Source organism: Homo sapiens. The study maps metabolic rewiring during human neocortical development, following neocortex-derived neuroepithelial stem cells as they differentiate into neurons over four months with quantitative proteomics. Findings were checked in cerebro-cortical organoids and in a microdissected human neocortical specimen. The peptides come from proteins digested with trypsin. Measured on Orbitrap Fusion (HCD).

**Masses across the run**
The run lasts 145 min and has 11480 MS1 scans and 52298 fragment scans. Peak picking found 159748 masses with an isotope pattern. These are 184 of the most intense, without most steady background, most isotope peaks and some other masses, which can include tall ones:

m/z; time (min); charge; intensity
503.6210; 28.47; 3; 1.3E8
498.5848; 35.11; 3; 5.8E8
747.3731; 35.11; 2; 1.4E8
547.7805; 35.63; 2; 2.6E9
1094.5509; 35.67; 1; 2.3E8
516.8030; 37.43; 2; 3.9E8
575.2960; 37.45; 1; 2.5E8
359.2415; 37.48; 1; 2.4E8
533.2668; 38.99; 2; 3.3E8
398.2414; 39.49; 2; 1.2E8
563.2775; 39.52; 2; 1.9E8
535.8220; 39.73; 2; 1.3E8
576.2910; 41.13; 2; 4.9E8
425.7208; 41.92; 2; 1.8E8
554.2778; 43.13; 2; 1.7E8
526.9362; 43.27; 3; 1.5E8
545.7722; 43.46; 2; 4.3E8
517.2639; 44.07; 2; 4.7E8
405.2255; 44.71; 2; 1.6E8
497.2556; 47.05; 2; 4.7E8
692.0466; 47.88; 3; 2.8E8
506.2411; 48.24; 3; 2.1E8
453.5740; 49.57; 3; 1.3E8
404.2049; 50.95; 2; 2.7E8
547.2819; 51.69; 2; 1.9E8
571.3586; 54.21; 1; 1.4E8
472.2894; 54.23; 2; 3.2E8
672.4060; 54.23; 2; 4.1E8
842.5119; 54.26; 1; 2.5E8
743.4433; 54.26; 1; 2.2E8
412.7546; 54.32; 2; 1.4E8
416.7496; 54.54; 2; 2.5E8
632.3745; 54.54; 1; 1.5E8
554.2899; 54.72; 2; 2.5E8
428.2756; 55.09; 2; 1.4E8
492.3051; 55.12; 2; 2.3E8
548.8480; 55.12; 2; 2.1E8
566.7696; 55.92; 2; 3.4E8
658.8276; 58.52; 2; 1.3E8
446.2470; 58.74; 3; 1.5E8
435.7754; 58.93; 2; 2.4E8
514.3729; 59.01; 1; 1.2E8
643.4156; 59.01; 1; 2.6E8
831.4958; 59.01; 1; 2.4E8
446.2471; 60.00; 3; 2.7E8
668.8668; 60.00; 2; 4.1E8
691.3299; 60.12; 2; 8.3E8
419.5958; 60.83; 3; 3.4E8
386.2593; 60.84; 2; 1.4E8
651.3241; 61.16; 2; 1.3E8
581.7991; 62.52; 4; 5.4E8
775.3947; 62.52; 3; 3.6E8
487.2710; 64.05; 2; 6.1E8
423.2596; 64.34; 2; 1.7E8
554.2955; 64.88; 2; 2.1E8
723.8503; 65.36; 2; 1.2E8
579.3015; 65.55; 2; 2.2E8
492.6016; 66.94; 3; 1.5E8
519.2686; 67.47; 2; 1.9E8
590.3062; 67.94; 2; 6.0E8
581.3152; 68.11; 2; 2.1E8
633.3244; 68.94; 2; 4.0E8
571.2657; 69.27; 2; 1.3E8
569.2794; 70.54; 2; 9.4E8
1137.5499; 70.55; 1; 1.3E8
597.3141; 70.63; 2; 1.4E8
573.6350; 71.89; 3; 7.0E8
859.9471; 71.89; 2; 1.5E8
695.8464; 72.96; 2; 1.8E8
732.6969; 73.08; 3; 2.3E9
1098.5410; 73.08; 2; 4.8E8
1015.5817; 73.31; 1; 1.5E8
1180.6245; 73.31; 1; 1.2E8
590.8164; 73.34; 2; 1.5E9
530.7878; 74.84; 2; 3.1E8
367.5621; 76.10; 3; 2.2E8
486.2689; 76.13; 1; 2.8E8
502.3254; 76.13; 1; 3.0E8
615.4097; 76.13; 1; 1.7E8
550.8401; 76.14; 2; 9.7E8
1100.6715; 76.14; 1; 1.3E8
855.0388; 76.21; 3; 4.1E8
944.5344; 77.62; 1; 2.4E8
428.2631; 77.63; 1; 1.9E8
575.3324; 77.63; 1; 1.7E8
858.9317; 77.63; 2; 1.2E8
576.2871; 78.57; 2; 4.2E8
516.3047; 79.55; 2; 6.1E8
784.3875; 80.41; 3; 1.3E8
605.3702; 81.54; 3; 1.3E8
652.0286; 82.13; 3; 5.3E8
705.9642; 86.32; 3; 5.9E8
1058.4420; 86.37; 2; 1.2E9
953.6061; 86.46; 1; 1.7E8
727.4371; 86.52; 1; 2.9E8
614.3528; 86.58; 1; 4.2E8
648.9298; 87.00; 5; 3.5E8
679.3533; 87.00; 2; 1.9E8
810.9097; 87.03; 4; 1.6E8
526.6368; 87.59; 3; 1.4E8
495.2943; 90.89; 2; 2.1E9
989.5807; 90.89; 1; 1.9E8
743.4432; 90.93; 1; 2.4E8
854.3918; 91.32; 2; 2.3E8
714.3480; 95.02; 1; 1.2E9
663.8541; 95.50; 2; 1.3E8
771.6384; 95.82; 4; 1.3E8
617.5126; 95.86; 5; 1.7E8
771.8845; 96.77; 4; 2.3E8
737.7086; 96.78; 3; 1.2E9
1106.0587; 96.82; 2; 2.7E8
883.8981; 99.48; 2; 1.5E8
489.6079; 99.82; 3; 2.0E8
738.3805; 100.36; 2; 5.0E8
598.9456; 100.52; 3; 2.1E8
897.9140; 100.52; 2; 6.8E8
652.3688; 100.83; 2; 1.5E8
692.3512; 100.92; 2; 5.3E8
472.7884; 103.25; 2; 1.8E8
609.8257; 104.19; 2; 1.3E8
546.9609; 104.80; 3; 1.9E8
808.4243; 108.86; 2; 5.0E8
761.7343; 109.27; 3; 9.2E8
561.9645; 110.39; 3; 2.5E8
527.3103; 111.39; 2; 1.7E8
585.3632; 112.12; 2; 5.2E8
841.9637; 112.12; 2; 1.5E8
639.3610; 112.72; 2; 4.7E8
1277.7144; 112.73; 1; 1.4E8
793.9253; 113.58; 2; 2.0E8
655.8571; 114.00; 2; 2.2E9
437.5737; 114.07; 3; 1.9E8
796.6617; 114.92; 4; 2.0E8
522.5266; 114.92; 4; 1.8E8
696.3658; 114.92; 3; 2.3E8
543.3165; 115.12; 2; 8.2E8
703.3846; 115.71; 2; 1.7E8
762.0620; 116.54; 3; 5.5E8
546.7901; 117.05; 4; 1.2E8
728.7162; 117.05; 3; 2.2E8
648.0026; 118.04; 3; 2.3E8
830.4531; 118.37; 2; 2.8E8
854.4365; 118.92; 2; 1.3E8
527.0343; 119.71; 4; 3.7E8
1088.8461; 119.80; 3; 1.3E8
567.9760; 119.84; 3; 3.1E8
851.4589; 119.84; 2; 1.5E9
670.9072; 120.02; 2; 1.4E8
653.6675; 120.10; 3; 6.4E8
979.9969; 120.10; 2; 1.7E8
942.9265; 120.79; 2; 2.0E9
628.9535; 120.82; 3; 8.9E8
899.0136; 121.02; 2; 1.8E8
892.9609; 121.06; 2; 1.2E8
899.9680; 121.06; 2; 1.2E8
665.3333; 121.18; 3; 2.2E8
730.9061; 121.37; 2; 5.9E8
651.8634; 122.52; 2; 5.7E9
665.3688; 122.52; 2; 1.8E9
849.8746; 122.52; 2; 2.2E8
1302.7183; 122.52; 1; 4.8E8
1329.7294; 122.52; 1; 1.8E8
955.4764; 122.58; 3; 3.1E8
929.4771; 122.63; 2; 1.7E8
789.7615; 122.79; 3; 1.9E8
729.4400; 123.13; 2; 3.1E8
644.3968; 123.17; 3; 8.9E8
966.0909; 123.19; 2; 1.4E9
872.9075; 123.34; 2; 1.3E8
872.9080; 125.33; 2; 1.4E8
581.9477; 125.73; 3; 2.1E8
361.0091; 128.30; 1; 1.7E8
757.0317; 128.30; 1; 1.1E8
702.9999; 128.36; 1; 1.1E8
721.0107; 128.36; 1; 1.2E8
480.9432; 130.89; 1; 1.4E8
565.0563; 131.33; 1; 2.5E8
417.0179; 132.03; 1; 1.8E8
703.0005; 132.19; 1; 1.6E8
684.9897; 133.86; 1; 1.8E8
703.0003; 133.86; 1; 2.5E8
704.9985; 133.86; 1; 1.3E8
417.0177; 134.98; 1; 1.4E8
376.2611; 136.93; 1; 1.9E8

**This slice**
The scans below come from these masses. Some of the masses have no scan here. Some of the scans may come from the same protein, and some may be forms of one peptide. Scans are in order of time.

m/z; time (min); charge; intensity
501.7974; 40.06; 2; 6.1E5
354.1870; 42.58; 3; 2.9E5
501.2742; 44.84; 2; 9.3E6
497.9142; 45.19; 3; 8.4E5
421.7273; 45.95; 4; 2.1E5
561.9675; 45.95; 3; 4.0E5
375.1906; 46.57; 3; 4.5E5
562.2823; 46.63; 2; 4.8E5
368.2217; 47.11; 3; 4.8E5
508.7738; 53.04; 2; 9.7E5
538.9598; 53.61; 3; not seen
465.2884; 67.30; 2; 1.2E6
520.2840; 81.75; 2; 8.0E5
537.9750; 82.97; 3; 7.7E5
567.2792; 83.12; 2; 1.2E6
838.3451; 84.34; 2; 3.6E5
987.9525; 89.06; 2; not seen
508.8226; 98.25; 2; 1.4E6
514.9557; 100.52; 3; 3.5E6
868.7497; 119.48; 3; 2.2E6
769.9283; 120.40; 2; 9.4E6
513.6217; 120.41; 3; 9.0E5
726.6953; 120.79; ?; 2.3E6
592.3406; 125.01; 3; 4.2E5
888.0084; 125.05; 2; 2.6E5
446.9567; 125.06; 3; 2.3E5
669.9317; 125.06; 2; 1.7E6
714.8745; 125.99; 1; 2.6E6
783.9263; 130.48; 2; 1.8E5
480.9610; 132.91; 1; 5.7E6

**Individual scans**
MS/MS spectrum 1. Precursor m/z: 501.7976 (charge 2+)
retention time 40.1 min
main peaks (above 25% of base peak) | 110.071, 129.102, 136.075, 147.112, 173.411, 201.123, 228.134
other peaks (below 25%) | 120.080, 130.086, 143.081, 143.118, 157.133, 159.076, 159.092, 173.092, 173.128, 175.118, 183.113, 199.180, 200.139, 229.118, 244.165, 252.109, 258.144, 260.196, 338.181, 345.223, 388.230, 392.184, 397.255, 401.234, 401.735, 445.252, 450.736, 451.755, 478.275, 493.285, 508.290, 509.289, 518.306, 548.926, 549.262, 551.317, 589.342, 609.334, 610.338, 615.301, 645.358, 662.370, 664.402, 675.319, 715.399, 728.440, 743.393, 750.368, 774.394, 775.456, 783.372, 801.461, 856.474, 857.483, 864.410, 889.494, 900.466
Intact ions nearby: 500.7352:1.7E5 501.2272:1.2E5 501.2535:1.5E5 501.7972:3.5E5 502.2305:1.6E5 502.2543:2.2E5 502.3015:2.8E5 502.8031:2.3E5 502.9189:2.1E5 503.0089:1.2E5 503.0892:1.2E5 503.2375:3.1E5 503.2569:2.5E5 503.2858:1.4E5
Proposed sequence: LNLHQHLK (99%)
What each peak is: y1 +K = 147.112, y2 +L = 260.196, y3 +H = 397.255, y5 +HQ = 662.370, y6 +L = 775.456, y6²⁺ = 388.230, y7 +N = 889.494, y7²⁺ = 445.252, b2 +LN = 228.134, b4 +LH = 478.275, b6 +QH = 743.393, b7 +L = 856.474, y1-H2O = 129.102, y1-NH3 = 130.086, y4-NH3 = 508.290, a2 = 200.139, a6 = 715.399, precursor-NH3²⁺ = 493.285, Imm-H = 110.071

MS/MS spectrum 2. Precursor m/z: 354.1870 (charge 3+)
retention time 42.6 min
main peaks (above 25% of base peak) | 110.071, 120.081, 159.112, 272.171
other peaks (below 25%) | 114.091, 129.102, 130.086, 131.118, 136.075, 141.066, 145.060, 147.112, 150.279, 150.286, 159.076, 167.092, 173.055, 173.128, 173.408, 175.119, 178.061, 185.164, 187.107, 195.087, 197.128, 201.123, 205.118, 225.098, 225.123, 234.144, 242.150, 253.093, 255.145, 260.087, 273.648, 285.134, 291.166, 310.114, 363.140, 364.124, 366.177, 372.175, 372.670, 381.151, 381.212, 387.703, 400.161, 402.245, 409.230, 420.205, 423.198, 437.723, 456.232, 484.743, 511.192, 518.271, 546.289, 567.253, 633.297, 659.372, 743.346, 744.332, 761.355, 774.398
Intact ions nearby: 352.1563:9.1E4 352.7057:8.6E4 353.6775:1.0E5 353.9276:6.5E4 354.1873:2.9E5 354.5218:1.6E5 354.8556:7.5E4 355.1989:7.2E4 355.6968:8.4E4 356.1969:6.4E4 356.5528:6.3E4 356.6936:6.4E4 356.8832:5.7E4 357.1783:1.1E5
Proposed sequence: SVLQDHFSK (99%)
What each peak is: y1 +K = 147.112, y2 +S = 234.144, y3 +F = 381.212, y4 +H = 518.271, y5 +D = 633.297, y6 +Q = 761.355, y7²⁺ +L = 437.723, b2 +SV = 187.107, y1-H2O = 129.102, y1-NH3 = 130.086, y6-H2O = 743.346, y6-NH3 = 744.332, y6-H2O²⁺ = 372.175, y6-NH3²⁺ = 372.670, a2 = 159.112, int. DH-CO = 225.098, int. LQ = 242.150, int. DH = 253.093, int. HF = 285.134, int. QDH = 381.151, int. DHF = 400.161, Imm-H = 110.071, Imm-F = 120.081

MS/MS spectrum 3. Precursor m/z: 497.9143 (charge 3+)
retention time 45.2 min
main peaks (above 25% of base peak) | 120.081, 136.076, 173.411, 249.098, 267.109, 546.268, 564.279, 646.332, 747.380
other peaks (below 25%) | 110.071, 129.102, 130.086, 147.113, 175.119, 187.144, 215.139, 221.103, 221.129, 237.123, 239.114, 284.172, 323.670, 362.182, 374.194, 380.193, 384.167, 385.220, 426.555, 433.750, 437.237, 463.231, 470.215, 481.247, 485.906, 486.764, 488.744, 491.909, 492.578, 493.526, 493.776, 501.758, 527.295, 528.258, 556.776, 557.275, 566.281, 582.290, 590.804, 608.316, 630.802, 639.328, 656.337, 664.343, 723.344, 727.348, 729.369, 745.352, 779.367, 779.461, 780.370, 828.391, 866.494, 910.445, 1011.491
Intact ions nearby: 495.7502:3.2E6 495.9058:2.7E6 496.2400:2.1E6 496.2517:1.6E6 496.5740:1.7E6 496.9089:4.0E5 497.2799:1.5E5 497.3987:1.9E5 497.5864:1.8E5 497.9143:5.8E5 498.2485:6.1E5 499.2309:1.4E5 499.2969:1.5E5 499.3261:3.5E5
Proposed sequence: EHITTYTFNTHK (99%)
What each peak is: y1 +K = 147.113, y2 +H = 284.172, y3 +T = 385.220, y5 +FN = 646.332, y5²⁺ = 323.670, y6 +T = 747.380, y6²⁺ = 374.194, y7 +Y = 910.445, y8 +T = 1011.491, y9²⁺ +T = 556.776, b2 +EH = 267.109, b3 +I = 380.193, b5 +TT = 582.290, b6 +Y = 745.352, y1-H2O = 129.102, y1-NH3 = 130.086, y6-H2O = 729.369, b2-H2O = 249.098, b3-H2O = 362.182, b4-H2O = 463.231, b5-H2O = 564.279, b6-H2O = 727.348, b7-H2O = 828.391, a2 = 239.114, precursor-H2O³⁺ = 491.909, int. IT-CO = 187.144, int. IT = 215.139, Imm-H = 110.071, Imm-F = 120.081, Imm-Y = 136.076, y9²⁺ 13C = 557.275

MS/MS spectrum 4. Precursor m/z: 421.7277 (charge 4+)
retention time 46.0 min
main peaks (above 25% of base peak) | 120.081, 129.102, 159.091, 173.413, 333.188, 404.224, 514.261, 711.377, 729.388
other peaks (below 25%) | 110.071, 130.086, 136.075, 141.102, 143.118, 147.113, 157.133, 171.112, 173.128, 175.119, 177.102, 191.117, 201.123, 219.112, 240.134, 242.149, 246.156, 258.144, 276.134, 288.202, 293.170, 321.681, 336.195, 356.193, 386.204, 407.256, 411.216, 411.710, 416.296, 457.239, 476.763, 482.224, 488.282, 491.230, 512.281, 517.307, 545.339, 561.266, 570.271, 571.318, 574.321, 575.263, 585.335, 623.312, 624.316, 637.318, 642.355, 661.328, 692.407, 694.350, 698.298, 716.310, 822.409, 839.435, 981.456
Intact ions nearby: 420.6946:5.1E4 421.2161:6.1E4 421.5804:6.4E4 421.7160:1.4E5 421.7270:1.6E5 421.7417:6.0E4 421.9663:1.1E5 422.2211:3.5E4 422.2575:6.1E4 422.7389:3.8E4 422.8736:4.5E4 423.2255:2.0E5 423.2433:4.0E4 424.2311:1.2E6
Proposed sequence: KQEAGFALQHGLQEK (99%)
What each peak is: y1 +K = 147.113, y5 = 574.321, y6 +H = 711.377, y6²⁺ = 356.193, y7 +Q = 839.435, y8²⁺ +L = 476.763, y9²⁺ +A = 512.281, b3 +KQE = 386.204, b4 +A = 457.239, b5 +G = 514.261, b6 +F = 661.328, y1-H2O = 129.102, y1-NH3 = 130.086, y2-H2O = 258.144, y6-NH3 = 694.350, y7-NH3 = 822.409, y7-H2O²⁺ = 411.216, y7-NH3²⁺ = 411.710, b2-NH3 = 240.134, b2-H2O²⁺ = 120.081, int. AGF = 276.134, Imm-H = 110.071

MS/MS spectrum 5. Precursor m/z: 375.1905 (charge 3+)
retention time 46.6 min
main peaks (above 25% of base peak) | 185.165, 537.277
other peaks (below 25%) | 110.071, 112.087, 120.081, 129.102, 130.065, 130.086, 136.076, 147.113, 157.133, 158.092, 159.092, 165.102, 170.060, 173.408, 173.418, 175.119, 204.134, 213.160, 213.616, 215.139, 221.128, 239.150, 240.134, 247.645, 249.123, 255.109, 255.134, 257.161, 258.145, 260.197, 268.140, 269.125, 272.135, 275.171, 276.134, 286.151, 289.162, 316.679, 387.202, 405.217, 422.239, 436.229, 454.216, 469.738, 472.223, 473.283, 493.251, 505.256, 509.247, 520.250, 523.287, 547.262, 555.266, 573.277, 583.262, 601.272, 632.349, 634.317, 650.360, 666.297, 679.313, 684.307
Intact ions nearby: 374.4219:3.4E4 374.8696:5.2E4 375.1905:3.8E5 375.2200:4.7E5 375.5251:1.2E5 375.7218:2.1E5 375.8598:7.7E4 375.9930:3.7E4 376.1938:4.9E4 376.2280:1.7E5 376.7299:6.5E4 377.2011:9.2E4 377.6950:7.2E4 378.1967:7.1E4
Proposed sequence: ERWETFQK (99%)
What each peak is: y1 +K = 147.113, y2 +Q = 275.171, y3 +F = 422.239, y4 +T = 523.287, b2 +ER = 286.151, b4 +WE = 601.272, y1-H2O = 129.102, y1-NH3 = 130.086, y2-H2O = 257.161, y2-NH3 = 258.145, y3-NH3 = 405.217, y5-H2O = 634.317, b2-H2O = 268.140, b2-NH3 = 269.125, b3-H2O = 454.216, b4-H2O = 583.262, b5-H2O = 684.307, a4 = 573.277, Imm-R-NH3 = 112.087, Imm-F = 120.081, Imm-W = 159.092

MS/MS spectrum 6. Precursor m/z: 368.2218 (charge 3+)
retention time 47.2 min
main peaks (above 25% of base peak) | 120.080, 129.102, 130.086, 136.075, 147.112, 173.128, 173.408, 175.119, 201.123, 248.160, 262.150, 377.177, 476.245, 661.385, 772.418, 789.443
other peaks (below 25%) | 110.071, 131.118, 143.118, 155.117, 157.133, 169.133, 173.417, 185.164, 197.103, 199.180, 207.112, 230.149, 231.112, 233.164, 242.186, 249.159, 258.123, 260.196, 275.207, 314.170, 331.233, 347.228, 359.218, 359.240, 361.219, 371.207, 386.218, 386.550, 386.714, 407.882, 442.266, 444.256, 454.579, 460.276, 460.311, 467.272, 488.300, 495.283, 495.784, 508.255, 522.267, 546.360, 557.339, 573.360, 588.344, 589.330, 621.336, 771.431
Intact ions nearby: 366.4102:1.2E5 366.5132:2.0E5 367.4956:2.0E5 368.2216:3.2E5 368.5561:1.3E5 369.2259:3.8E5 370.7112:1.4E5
Proposed sequence: LSLQDGTLKK (99%)
What each peak is: y1 +K = 147.112, y2 +K = 275.207, y5 +GTL = 546.360, y6 +D = 661.385, y7 +Q = 789.443, y9²⁺ +SL = 495.283, b2 +LS = 201.123, b4 +LQ = 442.266, y1-H2O = 129.102, y1-NH3 = 130.086, y7-H2O = 771.431, y7-NH3 = 772.418, y7-H2O²⁺ = 386.218, y7-NH3²⁺ = 386.714, a2 = 173.128, y9²⁺ 13C = 495.784

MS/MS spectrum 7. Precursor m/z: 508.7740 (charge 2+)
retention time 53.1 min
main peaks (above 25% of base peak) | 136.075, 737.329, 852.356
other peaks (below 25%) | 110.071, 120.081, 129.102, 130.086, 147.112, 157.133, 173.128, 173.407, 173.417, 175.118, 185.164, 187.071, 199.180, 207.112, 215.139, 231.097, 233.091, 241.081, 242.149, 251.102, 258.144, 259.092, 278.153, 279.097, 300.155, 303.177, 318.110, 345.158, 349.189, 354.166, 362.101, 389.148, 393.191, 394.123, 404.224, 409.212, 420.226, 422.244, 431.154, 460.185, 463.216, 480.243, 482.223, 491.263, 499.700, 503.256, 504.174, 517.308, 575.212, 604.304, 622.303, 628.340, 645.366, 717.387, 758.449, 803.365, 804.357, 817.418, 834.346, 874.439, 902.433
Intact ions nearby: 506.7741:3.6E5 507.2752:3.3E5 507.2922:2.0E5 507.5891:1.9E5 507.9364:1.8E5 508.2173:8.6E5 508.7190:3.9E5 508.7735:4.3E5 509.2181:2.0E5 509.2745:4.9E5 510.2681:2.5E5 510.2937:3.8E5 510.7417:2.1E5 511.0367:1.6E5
Proposed sequence: ADLLTAEQR (90%)
What each peak is: y1 +R = 175.118, y2 +Q = 303.177, y4 +AE = 503.256, y5 +T = 604.304, y6 +L = 717.387, b2 +AD = 187.071, b3 +L = 300.155
Looks chimeric with: YDDMAAAMK (2+), giving y1 = 147.112, y2 = 278.153, b2 = 279.097, y3 = 349.189, b3 = 394.123, y4 = 420.226, y5 = 491.263, y6 = 622.303, y7 = 737.329, y8 = 852.356

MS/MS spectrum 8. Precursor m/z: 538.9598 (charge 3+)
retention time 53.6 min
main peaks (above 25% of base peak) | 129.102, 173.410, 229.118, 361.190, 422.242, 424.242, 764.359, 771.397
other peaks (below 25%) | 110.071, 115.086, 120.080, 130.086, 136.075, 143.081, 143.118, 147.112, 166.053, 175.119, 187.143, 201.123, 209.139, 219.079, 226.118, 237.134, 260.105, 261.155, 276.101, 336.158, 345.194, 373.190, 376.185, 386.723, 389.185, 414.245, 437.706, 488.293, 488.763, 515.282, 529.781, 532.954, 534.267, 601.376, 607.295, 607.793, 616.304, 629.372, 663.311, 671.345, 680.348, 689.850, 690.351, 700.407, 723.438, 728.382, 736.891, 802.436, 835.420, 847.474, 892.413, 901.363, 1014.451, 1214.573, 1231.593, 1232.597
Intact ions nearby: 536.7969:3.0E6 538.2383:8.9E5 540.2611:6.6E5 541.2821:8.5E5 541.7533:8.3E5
Proposed sequence: AAIKPLEQTEC[Carbamidomethyl]LNK (99%)
What each peak is: y1 +K = 147.112, y2 +N = 261.155, y4 +C[Carbamidomethyl]L = 534.267, y5 +E = 663.311, y6 +T = 764.359, y7 +Q = 892.413, y10 +PLE = 1231.593, y10²⁺ = 616.304, y11²⁺ +K = 680.348, y12²⁺ +I = 736.891, b2 +AA = 143.081, b7 = 723.438, y1-H2O = 129.102, y1-NH3 = 130.086, y7-H2O²⁺ = 437.706, y10-NH3 = 1214.573, y10-H2O²⁺ = 607.295, y10-NH3²⁺ = 607.793, y11-H2O²⁺ = 671.345, y12-NH3²⁺ = 728.382, a2 = 115.086, precursor-H2O³⁺ = 532.954, y10 13C = 1232.597

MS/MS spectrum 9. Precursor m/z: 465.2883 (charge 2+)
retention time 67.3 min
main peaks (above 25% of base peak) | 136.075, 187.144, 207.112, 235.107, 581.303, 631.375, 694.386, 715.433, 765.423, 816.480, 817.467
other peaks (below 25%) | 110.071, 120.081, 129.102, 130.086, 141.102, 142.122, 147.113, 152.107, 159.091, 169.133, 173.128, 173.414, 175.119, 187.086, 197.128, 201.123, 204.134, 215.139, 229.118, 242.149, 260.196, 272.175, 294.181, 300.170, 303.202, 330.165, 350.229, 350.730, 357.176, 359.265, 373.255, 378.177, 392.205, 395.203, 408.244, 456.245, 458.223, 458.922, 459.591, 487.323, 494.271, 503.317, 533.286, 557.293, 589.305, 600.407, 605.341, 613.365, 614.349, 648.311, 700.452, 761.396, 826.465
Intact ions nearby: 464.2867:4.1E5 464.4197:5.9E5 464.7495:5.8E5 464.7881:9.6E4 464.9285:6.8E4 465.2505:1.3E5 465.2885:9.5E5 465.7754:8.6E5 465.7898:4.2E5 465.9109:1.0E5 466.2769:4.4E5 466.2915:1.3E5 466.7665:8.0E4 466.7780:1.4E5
Proposed sequence: LTDLQVIK (99%)
What each peak is: y1 +K = 147.113, y2 +I = 260.196, y3 +V = 359.265, y4 +Q = 487.323, y5 +L = 600.407, y6 +D = 715.433, y7 +T = 816.480, b2 +LT = 215.139, b3 +D = 330.165, y1-H2O = 129.102, y1-NH3 = 130.086, b2-H2O = 197.128, a2 = 187.144, int. DLQ = 357.176, int. DLQV = 456.245, int. TDLQ = 458.223
Looks chimeric with: YALSVGYR (2+), giving y1 = 175.119, b2 = 235.107, y3 = 395.203, y4 = 494.271, y5 = 581.303, y6 = 694.386, y7 = 765.423

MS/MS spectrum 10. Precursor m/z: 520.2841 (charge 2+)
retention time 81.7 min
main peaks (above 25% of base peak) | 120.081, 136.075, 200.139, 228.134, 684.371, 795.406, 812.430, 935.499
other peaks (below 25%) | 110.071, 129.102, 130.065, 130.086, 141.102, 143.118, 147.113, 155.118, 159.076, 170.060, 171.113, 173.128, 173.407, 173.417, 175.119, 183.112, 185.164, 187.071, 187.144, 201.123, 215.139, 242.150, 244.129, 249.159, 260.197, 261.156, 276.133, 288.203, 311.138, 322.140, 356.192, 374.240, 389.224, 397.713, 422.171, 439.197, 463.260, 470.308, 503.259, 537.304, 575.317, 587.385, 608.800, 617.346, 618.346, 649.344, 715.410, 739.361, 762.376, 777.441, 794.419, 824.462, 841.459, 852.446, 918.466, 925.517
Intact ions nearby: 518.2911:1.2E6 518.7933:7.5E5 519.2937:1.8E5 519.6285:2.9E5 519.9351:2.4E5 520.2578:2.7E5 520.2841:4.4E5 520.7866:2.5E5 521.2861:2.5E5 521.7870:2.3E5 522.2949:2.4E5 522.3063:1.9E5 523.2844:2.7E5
Proposed sequence: NLQFYLNK (99%)
What each peak is: y1 +K = 147.113, y2 +N = 261.156, y3 +L = 374.240, y4 +Y = 537.304, y5 +F = 684.371, y6 +Q = 812.430, y7 +L = 925.517, y7²⁺ = 463.260, b2 +NL = 228.134, b3 +Q = 356.192, b4 +F = 503.259, y1-H2O = 129.102, y1-NH3 = 130.086, y2-NH3 = 244.129, y6-NH3 = 795.406, b6-NH3 = 762.376, a2 = 200.139, int. LQ = 242.150, int. QF = 276.133, int. FY = 311.138, int. QFY = 439.197, Imm-F = 120.081, Imm-Y = 136.075

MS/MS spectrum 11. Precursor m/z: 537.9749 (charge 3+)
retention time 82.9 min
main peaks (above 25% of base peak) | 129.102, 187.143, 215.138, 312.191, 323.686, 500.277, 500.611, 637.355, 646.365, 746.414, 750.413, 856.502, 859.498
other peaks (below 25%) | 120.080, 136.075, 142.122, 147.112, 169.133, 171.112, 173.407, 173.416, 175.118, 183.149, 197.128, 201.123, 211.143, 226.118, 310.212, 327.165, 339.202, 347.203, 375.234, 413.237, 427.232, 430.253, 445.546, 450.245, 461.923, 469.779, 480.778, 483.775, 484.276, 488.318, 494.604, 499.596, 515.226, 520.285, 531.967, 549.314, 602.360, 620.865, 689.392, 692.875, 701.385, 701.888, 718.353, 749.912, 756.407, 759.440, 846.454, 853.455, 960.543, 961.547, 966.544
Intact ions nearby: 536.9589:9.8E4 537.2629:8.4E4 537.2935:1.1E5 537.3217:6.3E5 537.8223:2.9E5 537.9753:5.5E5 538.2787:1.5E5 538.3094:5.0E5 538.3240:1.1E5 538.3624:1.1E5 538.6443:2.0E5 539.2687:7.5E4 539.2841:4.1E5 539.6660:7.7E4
Proposed sequence: LPQTGMKPLPVFQR (99%)
What each peak is: y1 +R = 175.118, y3 +FQ = 450.245, y4 +V = 549.314, y5 +P = 646.365, y5²⁺ = 323.686, y7 +PL = 856.502, y11²⁺ = 637.355, y12²⁺ +Q = 701.385, y13²⁺ +P = 749.912, y13³⁺ = 500.277, b2 +LP = 211.143, b3 +Q = 339.202, b7 = 756.407, b8 +P = 853.455, b8²⁺ = 427.232, b9 +L = 966.544, b9²⁺ = 483.775, y12-NH3²⁺ = 692.875, a2 = 183.149, precursor-H2O³⁺ = 531.967, int. LPV = 310.212, int. PQT = 327.165, int. PQTGM = 515.226, Imm-F = 120.080, y13³⁺ 13C = 500.611, y12²⁺ 13C = 701.888, y13²⁺ 13C = 750.413

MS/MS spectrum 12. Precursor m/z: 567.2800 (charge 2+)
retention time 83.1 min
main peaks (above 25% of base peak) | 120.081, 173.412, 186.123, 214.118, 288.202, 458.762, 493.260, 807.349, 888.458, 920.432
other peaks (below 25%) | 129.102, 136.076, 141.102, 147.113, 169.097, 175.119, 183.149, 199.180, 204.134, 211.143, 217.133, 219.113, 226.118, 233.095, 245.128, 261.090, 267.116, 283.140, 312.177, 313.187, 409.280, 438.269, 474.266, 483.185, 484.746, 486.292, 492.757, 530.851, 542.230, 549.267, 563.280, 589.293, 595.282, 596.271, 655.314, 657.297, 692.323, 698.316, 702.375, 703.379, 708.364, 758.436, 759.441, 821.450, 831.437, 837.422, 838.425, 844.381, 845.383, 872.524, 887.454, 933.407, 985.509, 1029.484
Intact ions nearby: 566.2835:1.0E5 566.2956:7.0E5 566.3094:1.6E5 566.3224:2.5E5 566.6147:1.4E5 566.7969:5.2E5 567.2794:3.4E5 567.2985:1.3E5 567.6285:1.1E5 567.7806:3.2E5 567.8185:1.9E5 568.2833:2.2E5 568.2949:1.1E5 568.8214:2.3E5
Proposed sequence: NVIDEWTEK (99%)
What each peak is: y1 +K = 147.113, y4 +WTE = 563.280, y5 +E = 692.323, y6 +D = 807.349, y7 +I = 920.432, b2 +NV = 214.118, y1-H2O = 129.102, a2 = 186.123

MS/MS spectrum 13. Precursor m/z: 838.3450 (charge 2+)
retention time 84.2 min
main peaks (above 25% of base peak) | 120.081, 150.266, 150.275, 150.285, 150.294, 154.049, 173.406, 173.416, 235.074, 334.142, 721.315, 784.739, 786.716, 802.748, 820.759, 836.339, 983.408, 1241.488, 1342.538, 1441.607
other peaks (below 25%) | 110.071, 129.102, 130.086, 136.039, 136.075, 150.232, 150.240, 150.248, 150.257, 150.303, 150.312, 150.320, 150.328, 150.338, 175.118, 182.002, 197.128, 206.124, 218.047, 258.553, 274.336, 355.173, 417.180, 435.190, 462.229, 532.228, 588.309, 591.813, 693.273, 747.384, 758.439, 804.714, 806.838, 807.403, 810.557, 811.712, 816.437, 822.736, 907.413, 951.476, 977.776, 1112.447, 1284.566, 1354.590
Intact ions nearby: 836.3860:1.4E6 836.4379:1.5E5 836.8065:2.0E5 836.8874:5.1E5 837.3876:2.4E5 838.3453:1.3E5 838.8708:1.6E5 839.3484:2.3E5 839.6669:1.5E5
Proposed sequence: SM[Oxidation]VTEEFN[Deamidated]GSDWEK (99%)
What each peak is: y3 +WEK = 462.229, y6 +GSD = 721.315, y7 +N[Deamidated] = 836.339, y8 +F = 983.408, y9 +E = 1112.447, y10 +E = 1241.488, y11 +T = 1342.538, y12 +V = 1441.607, b2 +SM[Oxidation] = 235.074, b3 +V = 334.142, b4 +T = 435.190, b6 +EE = 693.273, y1-H2O = 129.102, y1-NH3 = 130.086, b4-H2O = 417.180, Imm-F = 120.081

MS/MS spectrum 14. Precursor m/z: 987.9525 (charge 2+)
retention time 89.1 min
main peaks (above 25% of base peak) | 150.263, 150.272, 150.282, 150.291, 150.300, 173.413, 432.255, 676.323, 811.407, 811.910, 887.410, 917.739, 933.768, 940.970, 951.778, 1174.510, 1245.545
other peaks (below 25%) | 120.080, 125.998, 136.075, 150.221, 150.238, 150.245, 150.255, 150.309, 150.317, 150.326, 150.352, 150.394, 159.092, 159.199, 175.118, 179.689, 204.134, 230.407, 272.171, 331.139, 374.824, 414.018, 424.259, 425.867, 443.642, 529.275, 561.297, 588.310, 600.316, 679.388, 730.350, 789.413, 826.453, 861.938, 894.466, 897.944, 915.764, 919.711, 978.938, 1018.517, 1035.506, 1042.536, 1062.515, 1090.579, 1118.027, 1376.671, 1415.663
Proposed sequence: SNPGGFGIAPHC[Trioxidation]LDEGTVR (90%)
What each peak is: y1 +R = 175.118, y4 +GTV = 432.255, y5 +E = 561.297, y6 +D = 676.323, y7 +L = 789.413, y10 +PHC[Trioxidation] = 1174.510, y11 +A = 1245.545, y13 +GI = 1415.663, y17²⁺ = 887.410, b8 = 730.350, b11 +APH = 1035.506, precursor-H2O²⁺ = 978.938, int. PGGFGI = 529.275, Imm-F = 120.080

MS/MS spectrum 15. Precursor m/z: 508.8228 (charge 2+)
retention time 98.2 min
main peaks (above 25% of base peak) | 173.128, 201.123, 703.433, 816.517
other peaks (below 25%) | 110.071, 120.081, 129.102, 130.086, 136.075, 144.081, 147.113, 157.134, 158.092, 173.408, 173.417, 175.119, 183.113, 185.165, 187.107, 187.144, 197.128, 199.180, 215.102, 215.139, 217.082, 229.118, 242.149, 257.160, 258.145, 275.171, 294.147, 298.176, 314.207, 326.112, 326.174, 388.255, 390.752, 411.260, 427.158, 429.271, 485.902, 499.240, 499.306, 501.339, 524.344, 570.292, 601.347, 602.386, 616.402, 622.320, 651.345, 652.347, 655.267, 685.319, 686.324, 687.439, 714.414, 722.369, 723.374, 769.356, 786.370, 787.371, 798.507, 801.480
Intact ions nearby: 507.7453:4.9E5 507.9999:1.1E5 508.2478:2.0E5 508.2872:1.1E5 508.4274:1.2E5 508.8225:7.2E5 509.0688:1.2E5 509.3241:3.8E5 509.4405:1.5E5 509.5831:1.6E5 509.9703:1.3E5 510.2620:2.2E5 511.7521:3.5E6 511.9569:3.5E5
Proposed sequence: SILTTLIQK (99%)
What each peak is: y1 +K = 147.113, y2 +Q = 275.171, y3 +I = 388.255, y4 +L = 501.339, y5 +T = 602.386, y6 +T = 703.433, y7 +L = 816.517, b2 +SI = 201.123, b3 +L = 314.207, y1-H2O = 129.102, y1-NH3 = 130.086, y2-H2O = 257.160, y2-NH3 = 258.145, y7-H2O = 798.507, b2-H2O = 183.113, a2 = 173.128, int. LT-CO = 187.144, int. LT-H2O = 197.128, int. LT = 215.139, int. IQ = 242.149, int. ILTT = 429.271

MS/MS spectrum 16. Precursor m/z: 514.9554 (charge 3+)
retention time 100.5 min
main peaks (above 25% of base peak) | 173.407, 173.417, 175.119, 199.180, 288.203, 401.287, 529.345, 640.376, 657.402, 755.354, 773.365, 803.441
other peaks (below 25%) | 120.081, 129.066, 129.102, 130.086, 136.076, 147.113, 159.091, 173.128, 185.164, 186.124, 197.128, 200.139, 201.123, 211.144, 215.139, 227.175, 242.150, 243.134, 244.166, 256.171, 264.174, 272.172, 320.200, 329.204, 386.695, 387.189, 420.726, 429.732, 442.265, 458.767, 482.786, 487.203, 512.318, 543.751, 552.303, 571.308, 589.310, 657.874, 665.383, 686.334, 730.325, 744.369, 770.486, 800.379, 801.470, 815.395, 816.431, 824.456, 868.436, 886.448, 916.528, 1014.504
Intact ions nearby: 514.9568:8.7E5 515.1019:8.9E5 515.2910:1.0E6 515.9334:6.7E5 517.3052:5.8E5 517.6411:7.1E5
Proposed sequence: AKELEDSLQQLLR (99%)
What each peak is: y1 +R = 175.119, y2 +L = 288.203, y3 +L = 401.287, y4 +Q = 529.345, y5 +Q = 657.402, y5²⁺ = 329.204, y6 +L = 770.486, b2 +AK = 200.139, b4 +EL = 442.265, b5 +E = 571.308, b6 +D = 686.334, b7 +S = 773.365, b7²⁺ = 387.189, b8 +L = 886.448, b9 +Q = 1014.504, y4-NH3 = 512.318, y5-NH3 = 640.376, b7-H2O = 755.354, b8-H2O = 868.436, int. SL-CO = 173.128, int. LL-CO = 199.180, int. SL = 201.123, int. EL-CO = 215.139, int. LL = 227.175, int. LQ = 242.150, int. EL = 243.134, int. ELED = 487.203

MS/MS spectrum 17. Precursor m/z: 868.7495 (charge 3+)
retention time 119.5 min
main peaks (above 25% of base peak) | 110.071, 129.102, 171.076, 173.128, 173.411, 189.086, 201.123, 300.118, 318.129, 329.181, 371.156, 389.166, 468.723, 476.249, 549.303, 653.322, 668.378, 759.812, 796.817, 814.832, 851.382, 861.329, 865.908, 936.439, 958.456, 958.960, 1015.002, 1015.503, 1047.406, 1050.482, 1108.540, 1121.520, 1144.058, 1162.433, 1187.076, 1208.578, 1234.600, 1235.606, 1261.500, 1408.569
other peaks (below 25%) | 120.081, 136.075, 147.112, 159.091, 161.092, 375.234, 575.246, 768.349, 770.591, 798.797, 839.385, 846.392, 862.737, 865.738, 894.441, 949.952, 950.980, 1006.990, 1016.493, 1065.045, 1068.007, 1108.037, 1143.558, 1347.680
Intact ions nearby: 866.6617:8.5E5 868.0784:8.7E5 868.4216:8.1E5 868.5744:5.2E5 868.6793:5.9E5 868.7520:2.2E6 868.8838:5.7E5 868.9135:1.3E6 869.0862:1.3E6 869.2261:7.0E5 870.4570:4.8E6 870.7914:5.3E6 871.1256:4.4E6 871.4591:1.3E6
Proposed sequence: STEAWIEN[Deamidated]TSHLLANPADYDSLR (85%); STEAWIENTSHLLANPADYDSLR as its M+1 isotope (5%)
A deamidated peptide is hard to tell from a heavier isotope of the unmodified one.
What each peak is (first sequence): y3 +SLR = 375.234, y5 +YD = 653.322, y6 +D = 768.349, y7 +A = 839.385, y8 +P = 936.439, y8²⁺ = 468.723, y9 +N = 1050.482, y10 +A = 1121.520, y11 +L = 1234.600, y12 +L = 1347.680, y16²⁺ = 894.441, y17²⁺ +E = 958.960, y18²⁺ +I = 1015.503, y19²⁺ +W = 1108.540, y20²⁺ +A = 1144.058, y21²⁺ +E = 1208.578, b2 +ST = 189.086, b3 +E = 318.129, b4 +A = 389.166, b5 +W = 575.246, y17-H2O²⁺ = 949.952, y18-NH3²⁺ = 1006.990, b2-H2O = 171.076, b3-H2O = 300.118, b4-H2O = 371.156, a2 = 161.092, precursor-H2O³⁺ = 862.737, int. SL-CO = 173.128, int. SL = 201.123, Imm-H = 110.071, Imm-Y = 136.075, Imm-W = 159.091, y11 13C = 1235.606

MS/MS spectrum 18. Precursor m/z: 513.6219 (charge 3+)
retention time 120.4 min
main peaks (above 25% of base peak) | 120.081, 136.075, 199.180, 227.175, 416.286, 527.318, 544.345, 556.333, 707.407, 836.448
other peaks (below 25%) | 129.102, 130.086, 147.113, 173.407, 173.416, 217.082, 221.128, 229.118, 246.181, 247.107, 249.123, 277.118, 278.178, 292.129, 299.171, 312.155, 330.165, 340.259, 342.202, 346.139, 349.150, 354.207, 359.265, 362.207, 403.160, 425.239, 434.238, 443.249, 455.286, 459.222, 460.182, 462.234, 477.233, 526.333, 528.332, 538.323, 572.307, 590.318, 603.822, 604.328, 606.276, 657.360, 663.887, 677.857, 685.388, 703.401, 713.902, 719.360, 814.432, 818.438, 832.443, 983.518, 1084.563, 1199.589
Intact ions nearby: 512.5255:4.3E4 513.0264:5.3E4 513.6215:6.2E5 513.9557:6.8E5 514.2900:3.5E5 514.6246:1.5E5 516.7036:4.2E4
Proposed sequence: LLLDTFEYQGLVK (99%)
What each peak is: y1 +K = 147.113, y2 +V = 246.181, y3 +L = 359.265, y4 +G = 416.286, y5 +Q = 544.345, y6 +Y = 707.407, y6²⁺ = 354.207, y7 +E = 836.448, y8 +F = 983.518, y9 +T = 1084.563, y10 +D = 1199.589, b2 +LL = 227.175, b3 +L = 340.259, b4 +D = 455.286, b5 +T = 556.333, b6 +F = 703.401, b7 +E = 832.443, y1-H2O = 129.102, y1-NH3 = 130.086, y5-NH3 = 527.318, y7-H2O = 818.438, b5-H2O = 538.323, b6-H2O = 685.388, b7-H2O = 814.432, a2 = 199.180, int. DT = 217.082, int. TF-CO = 221.128, int. LD = 229.118, int. TF = 249.123, int. FE = 277.118, int. YQ = 292.129, int. QGL = 299.171, int. LDT-H2O = 312.155, int. LDT = 330.165, int. LLD = 342.202, int. YQG = 349.150, int. LLDT = 443.249, int. YQGL = 462.234, int. LDTF = 477.233, Imm-F = 120.081, Imm-Y = 136.075

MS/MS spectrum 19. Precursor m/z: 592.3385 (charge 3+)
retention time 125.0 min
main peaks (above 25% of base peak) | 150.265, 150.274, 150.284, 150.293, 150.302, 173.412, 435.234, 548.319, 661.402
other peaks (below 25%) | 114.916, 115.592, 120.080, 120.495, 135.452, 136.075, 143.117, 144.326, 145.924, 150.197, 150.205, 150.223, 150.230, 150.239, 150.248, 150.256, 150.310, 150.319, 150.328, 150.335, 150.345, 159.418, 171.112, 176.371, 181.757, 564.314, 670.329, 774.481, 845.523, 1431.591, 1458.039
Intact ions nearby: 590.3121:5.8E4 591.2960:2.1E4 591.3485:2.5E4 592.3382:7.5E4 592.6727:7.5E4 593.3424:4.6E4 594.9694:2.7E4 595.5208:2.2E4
Proposed sequence: AVESITSLEAIIIPYR (90%)
What each peak is: y3 +PYR = 435.234, y4 +I = 548.319, y5 +I = 661.402, y6 +I = 774.481, y7 +A = 845.523, b2 +AV = 171.112, a2 = 143.117, Imm-Y = 136.075

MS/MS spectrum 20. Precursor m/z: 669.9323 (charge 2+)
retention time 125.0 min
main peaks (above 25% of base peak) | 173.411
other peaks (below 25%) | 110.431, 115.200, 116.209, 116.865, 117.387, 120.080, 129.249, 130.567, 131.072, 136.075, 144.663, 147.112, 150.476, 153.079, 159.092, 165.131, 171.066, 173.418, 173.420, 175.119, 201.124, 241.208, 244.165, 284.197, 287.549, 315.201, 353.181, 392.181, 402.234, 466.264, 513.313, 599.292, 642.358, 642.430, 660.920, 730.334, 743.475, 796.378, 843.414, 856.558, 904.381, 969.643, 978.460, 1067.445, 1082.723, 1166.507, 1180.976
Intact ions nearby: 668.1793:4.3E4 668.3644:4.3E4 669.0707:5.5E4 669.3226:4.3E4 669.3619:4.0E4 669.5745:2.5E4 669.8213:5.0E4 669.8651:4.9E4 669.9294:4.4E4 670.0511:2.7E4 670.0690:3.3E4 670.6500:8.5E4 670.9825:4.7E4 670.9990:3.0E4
Proposed sequence: QQLLLTLLLQR (99%)
What each peak is: y1 +R = 175.119, y5 = 642.430, y6 +T = 743.475, y7 +L = 856.558, y8 +L = 969.643, y9 +L = 1082.723, b3-NH3 = 353.181, b4-NH3 = 466.264, precursor-H2O²⁺ = 660.920

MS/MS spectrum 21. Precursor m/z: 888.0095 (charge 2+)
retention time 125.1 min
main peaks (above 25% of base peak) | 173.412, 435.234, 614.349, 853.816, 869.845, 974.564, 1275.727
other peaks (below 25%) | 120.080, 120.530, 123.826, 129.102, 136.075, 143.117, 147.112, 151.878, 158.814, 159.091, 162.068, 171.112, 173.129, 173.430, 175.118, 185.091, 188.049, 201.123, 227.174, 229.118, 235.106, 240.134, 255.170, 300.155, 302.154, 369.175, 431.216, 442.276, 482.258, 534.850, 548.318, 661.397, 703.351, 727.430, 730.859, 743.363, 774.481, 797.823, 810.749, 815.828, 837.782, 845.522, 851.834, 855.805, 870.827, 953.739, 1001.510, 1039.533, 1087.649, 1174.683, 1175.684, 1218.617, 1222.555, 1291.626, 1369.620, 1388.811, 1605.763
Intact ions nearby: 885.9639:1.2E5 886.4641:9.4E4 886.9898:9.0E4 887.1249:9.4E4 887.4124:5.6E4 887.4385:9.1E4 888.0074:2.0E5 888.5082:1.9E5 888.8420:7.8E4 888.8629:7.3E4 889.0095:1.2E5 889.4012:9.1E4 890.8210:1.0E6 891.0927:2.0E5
The same neutral mass as scan 19, in a different charge state and at about the same time. Recurring here: scan 19's b2, y3, y4, y5, y6 and y7.
Proposed sequence: AVESITSLEAIIIPYR (90%)
What each peak is: y1 +R = 175.118, y3 +PY = 435.234, y4 +I = 548.318, y5 +I = 661.397, y6 +I = 774.481, y7 +A = 845.522, y8 +E = 974.564, y9 +L = 1087.649, y10 +S = 1174.683, y11 +T = 1275.727, y12 +I = 1388.811, b2 +AV = 171.112, b3 +E = 300.155, b10 = 1001.510, b4-H2O = 369.175, b5-H2O = 482.258, a2 = 143.117, Imm-Y = 136.075, y10 13C = 1175.684

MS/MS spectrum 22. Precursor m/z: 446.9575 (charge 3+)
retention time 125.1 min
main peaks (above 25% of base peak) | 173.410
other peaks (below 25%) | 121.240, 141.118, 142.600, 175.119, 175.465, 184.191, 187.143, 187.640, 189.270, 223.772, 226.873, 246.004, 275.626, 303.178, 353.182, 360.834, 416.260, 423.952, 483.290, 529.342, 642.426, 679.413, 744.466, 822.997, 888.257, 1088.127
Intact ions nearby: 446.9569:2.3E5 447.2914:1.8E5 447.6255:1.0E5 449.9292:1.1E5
Proposed sequence: QQLLLTLLLQR (90%)
What each peak is: y1 +R = 175.119, y2 +Q = 303.178, y3 +L = 416.260, y4 +L = 529.342, y5 +L = 642.426, b4 = 483.290, b3-NH3 = 353.182, b6-H2O = 679.413

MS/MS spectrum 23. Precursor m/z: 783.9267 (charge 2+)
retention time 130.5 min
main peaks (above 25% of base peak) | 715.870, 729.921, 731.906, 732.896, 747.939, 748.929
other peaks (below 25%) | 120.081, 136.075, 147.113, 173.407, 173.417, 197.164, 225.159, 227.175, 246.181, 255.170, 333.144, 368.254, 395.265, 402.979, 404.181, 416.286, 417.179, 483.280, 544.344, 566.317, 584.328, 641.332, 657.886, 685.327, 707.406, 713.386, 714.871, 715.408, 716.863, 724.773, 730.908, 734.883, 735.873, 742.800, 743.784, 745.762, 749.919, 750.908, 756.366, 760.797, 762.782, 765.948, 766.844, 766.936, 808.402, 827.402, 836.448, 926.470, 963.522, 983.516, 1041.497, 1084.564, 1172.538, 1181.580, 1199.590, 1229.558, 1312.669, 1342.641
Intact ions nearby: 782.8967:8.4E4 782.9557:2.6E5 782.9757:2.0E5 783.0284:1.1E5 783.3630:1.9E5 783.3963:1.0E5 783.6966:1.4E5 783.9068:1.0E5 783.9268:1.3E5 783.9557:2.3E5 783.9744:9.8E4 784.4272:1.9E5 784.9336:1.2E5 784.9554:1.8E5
Relative to scan 18, the neutral mass is about 27.99 Da heavier. The peaks in common include scan 18's y2, y4, y5, y6, y7, y8, y9 and y10. Moved by the same mass: scan 18's b2 to 255.170, b3 to 368.254, b4 to 483.280, b5 to 584.328.
Proposed sequence: [Formyl]-LLLDTFEYQGLVK (85%); something unlisted (15%)
What each peak is: y1 +K = 147.113, y2 +V = 246.181, y4 +GL = 416.286, y5 +Q = 544.344, y6 +Y = 707.406, y7 +E = 836.448, y8 +F = 983.516, y9 +T = 1084.564, y10 +D = 1199.590, y11 +L = 1312.669, y12²⁺ +L = 713.386, b2 +[Formyl]-LL = 255.170, b3 +L = 368.254, b4 +D = 483.280, b5 +T = 584.328, y10-H2O = 1181.580, b5-H2O = 566.317, a2 = 227.175, Imm-F = 120.081, Imm-Y = 136.075

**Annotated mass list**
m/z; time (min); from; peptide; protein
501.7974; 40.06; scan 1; LNLHQHLK; SYNE2 (or a close relative)
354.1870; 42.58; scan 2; SVLQDHFSK; SYNE2
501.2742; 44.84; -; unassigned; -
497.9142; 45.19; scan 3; EHITTYTFNTHK; CENPV
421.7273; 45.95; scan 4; KQEAGFALQHGLQEK; SYNE2
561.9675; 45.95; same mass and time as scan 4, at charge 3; KQEAGFALQHGLQEK; SYNE2
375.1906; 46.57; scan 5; ERWETFQK; CENPV
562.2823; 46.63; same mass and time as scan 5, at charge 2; ERWETFQK; CENPV
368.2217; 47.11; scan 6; LSLQDGTLKK; SYNE2
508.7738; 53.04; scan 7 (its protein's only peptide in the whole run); ADLLTAEQR; LSG1 (rests on one peptide)
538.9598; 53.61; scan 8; AAIKPLEQTEC[Carbamidomethyl]LNK; SYNE2
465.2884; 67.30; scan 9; LTDLQVIK; SYNE2
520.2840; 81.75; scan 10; NLQFYLNK; SYNE2
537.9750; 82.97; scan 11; LPQTGMKPLPVFQR; SYNE2
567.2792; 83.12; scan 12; NVIDEWTEK; SYNE2
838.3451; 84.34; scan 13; SM[Oxidation]VTEEFN[Deamidated]GSDWEK; CENPV
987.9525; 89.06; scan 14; SNPGGFGIAPHC[Trioxidation]LDEGTVR; CENPV
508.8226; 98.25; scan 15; SILTTLIQK; SYNE2
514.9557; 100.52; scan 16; AKELEDSLQQLLR; SYNE2
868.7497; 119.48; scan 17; STEAWIEN[Deamidated]TSHLLANPADYDSLR; SYNE2
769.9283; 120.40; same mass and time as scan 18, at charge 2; LLLDTFEYQGLVK; CENPV
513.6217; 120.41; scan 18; LLLDTFEYQGLVK; CENPV
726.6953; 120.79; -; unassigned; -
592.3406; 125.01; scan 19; AVESITSLEAIIIPYR; SYNE2
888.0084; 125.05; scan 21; AVESITSLEAIIIPYR; SYNE2
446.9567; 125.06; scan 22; QQLLLTLLLQR; SYNE2
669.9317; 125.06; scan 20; QQLLLTLLLQR; SYNE2
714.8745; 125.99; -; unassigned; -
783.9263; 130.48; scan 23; [Formyl]-LLLDTFEYQGLVK; CENPV
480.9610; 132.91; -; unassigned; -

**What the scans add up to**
- Scans 1, 2, 4, 6, 8, 9, 10, 11, 12, 15, 16, 17, 19, 20, 21 and 22: 14 peptides of Nesprin-2 (SYNE2, Q8WXH0). These scans cover residues 1156-1163, 1545-1553, 1600-1607, 1656-1664, 1830-1838, 1935-1947, 2164-2178, 2299-2308, 2470-2483, 3268-3283, 3524-3534, 3796-3818, 3956-3969 and 4065-4072 of its 6885 residues. 1 of the peptides could also come from a close relative.
- Scans 3, 5, 13, 14, 18 and 23: 5 peptides of Centromere protein V (CENPV, Q7Z7K6). These scans cover residues 116-123, 135-147, 199-210 and 229-261 of its 275 residues.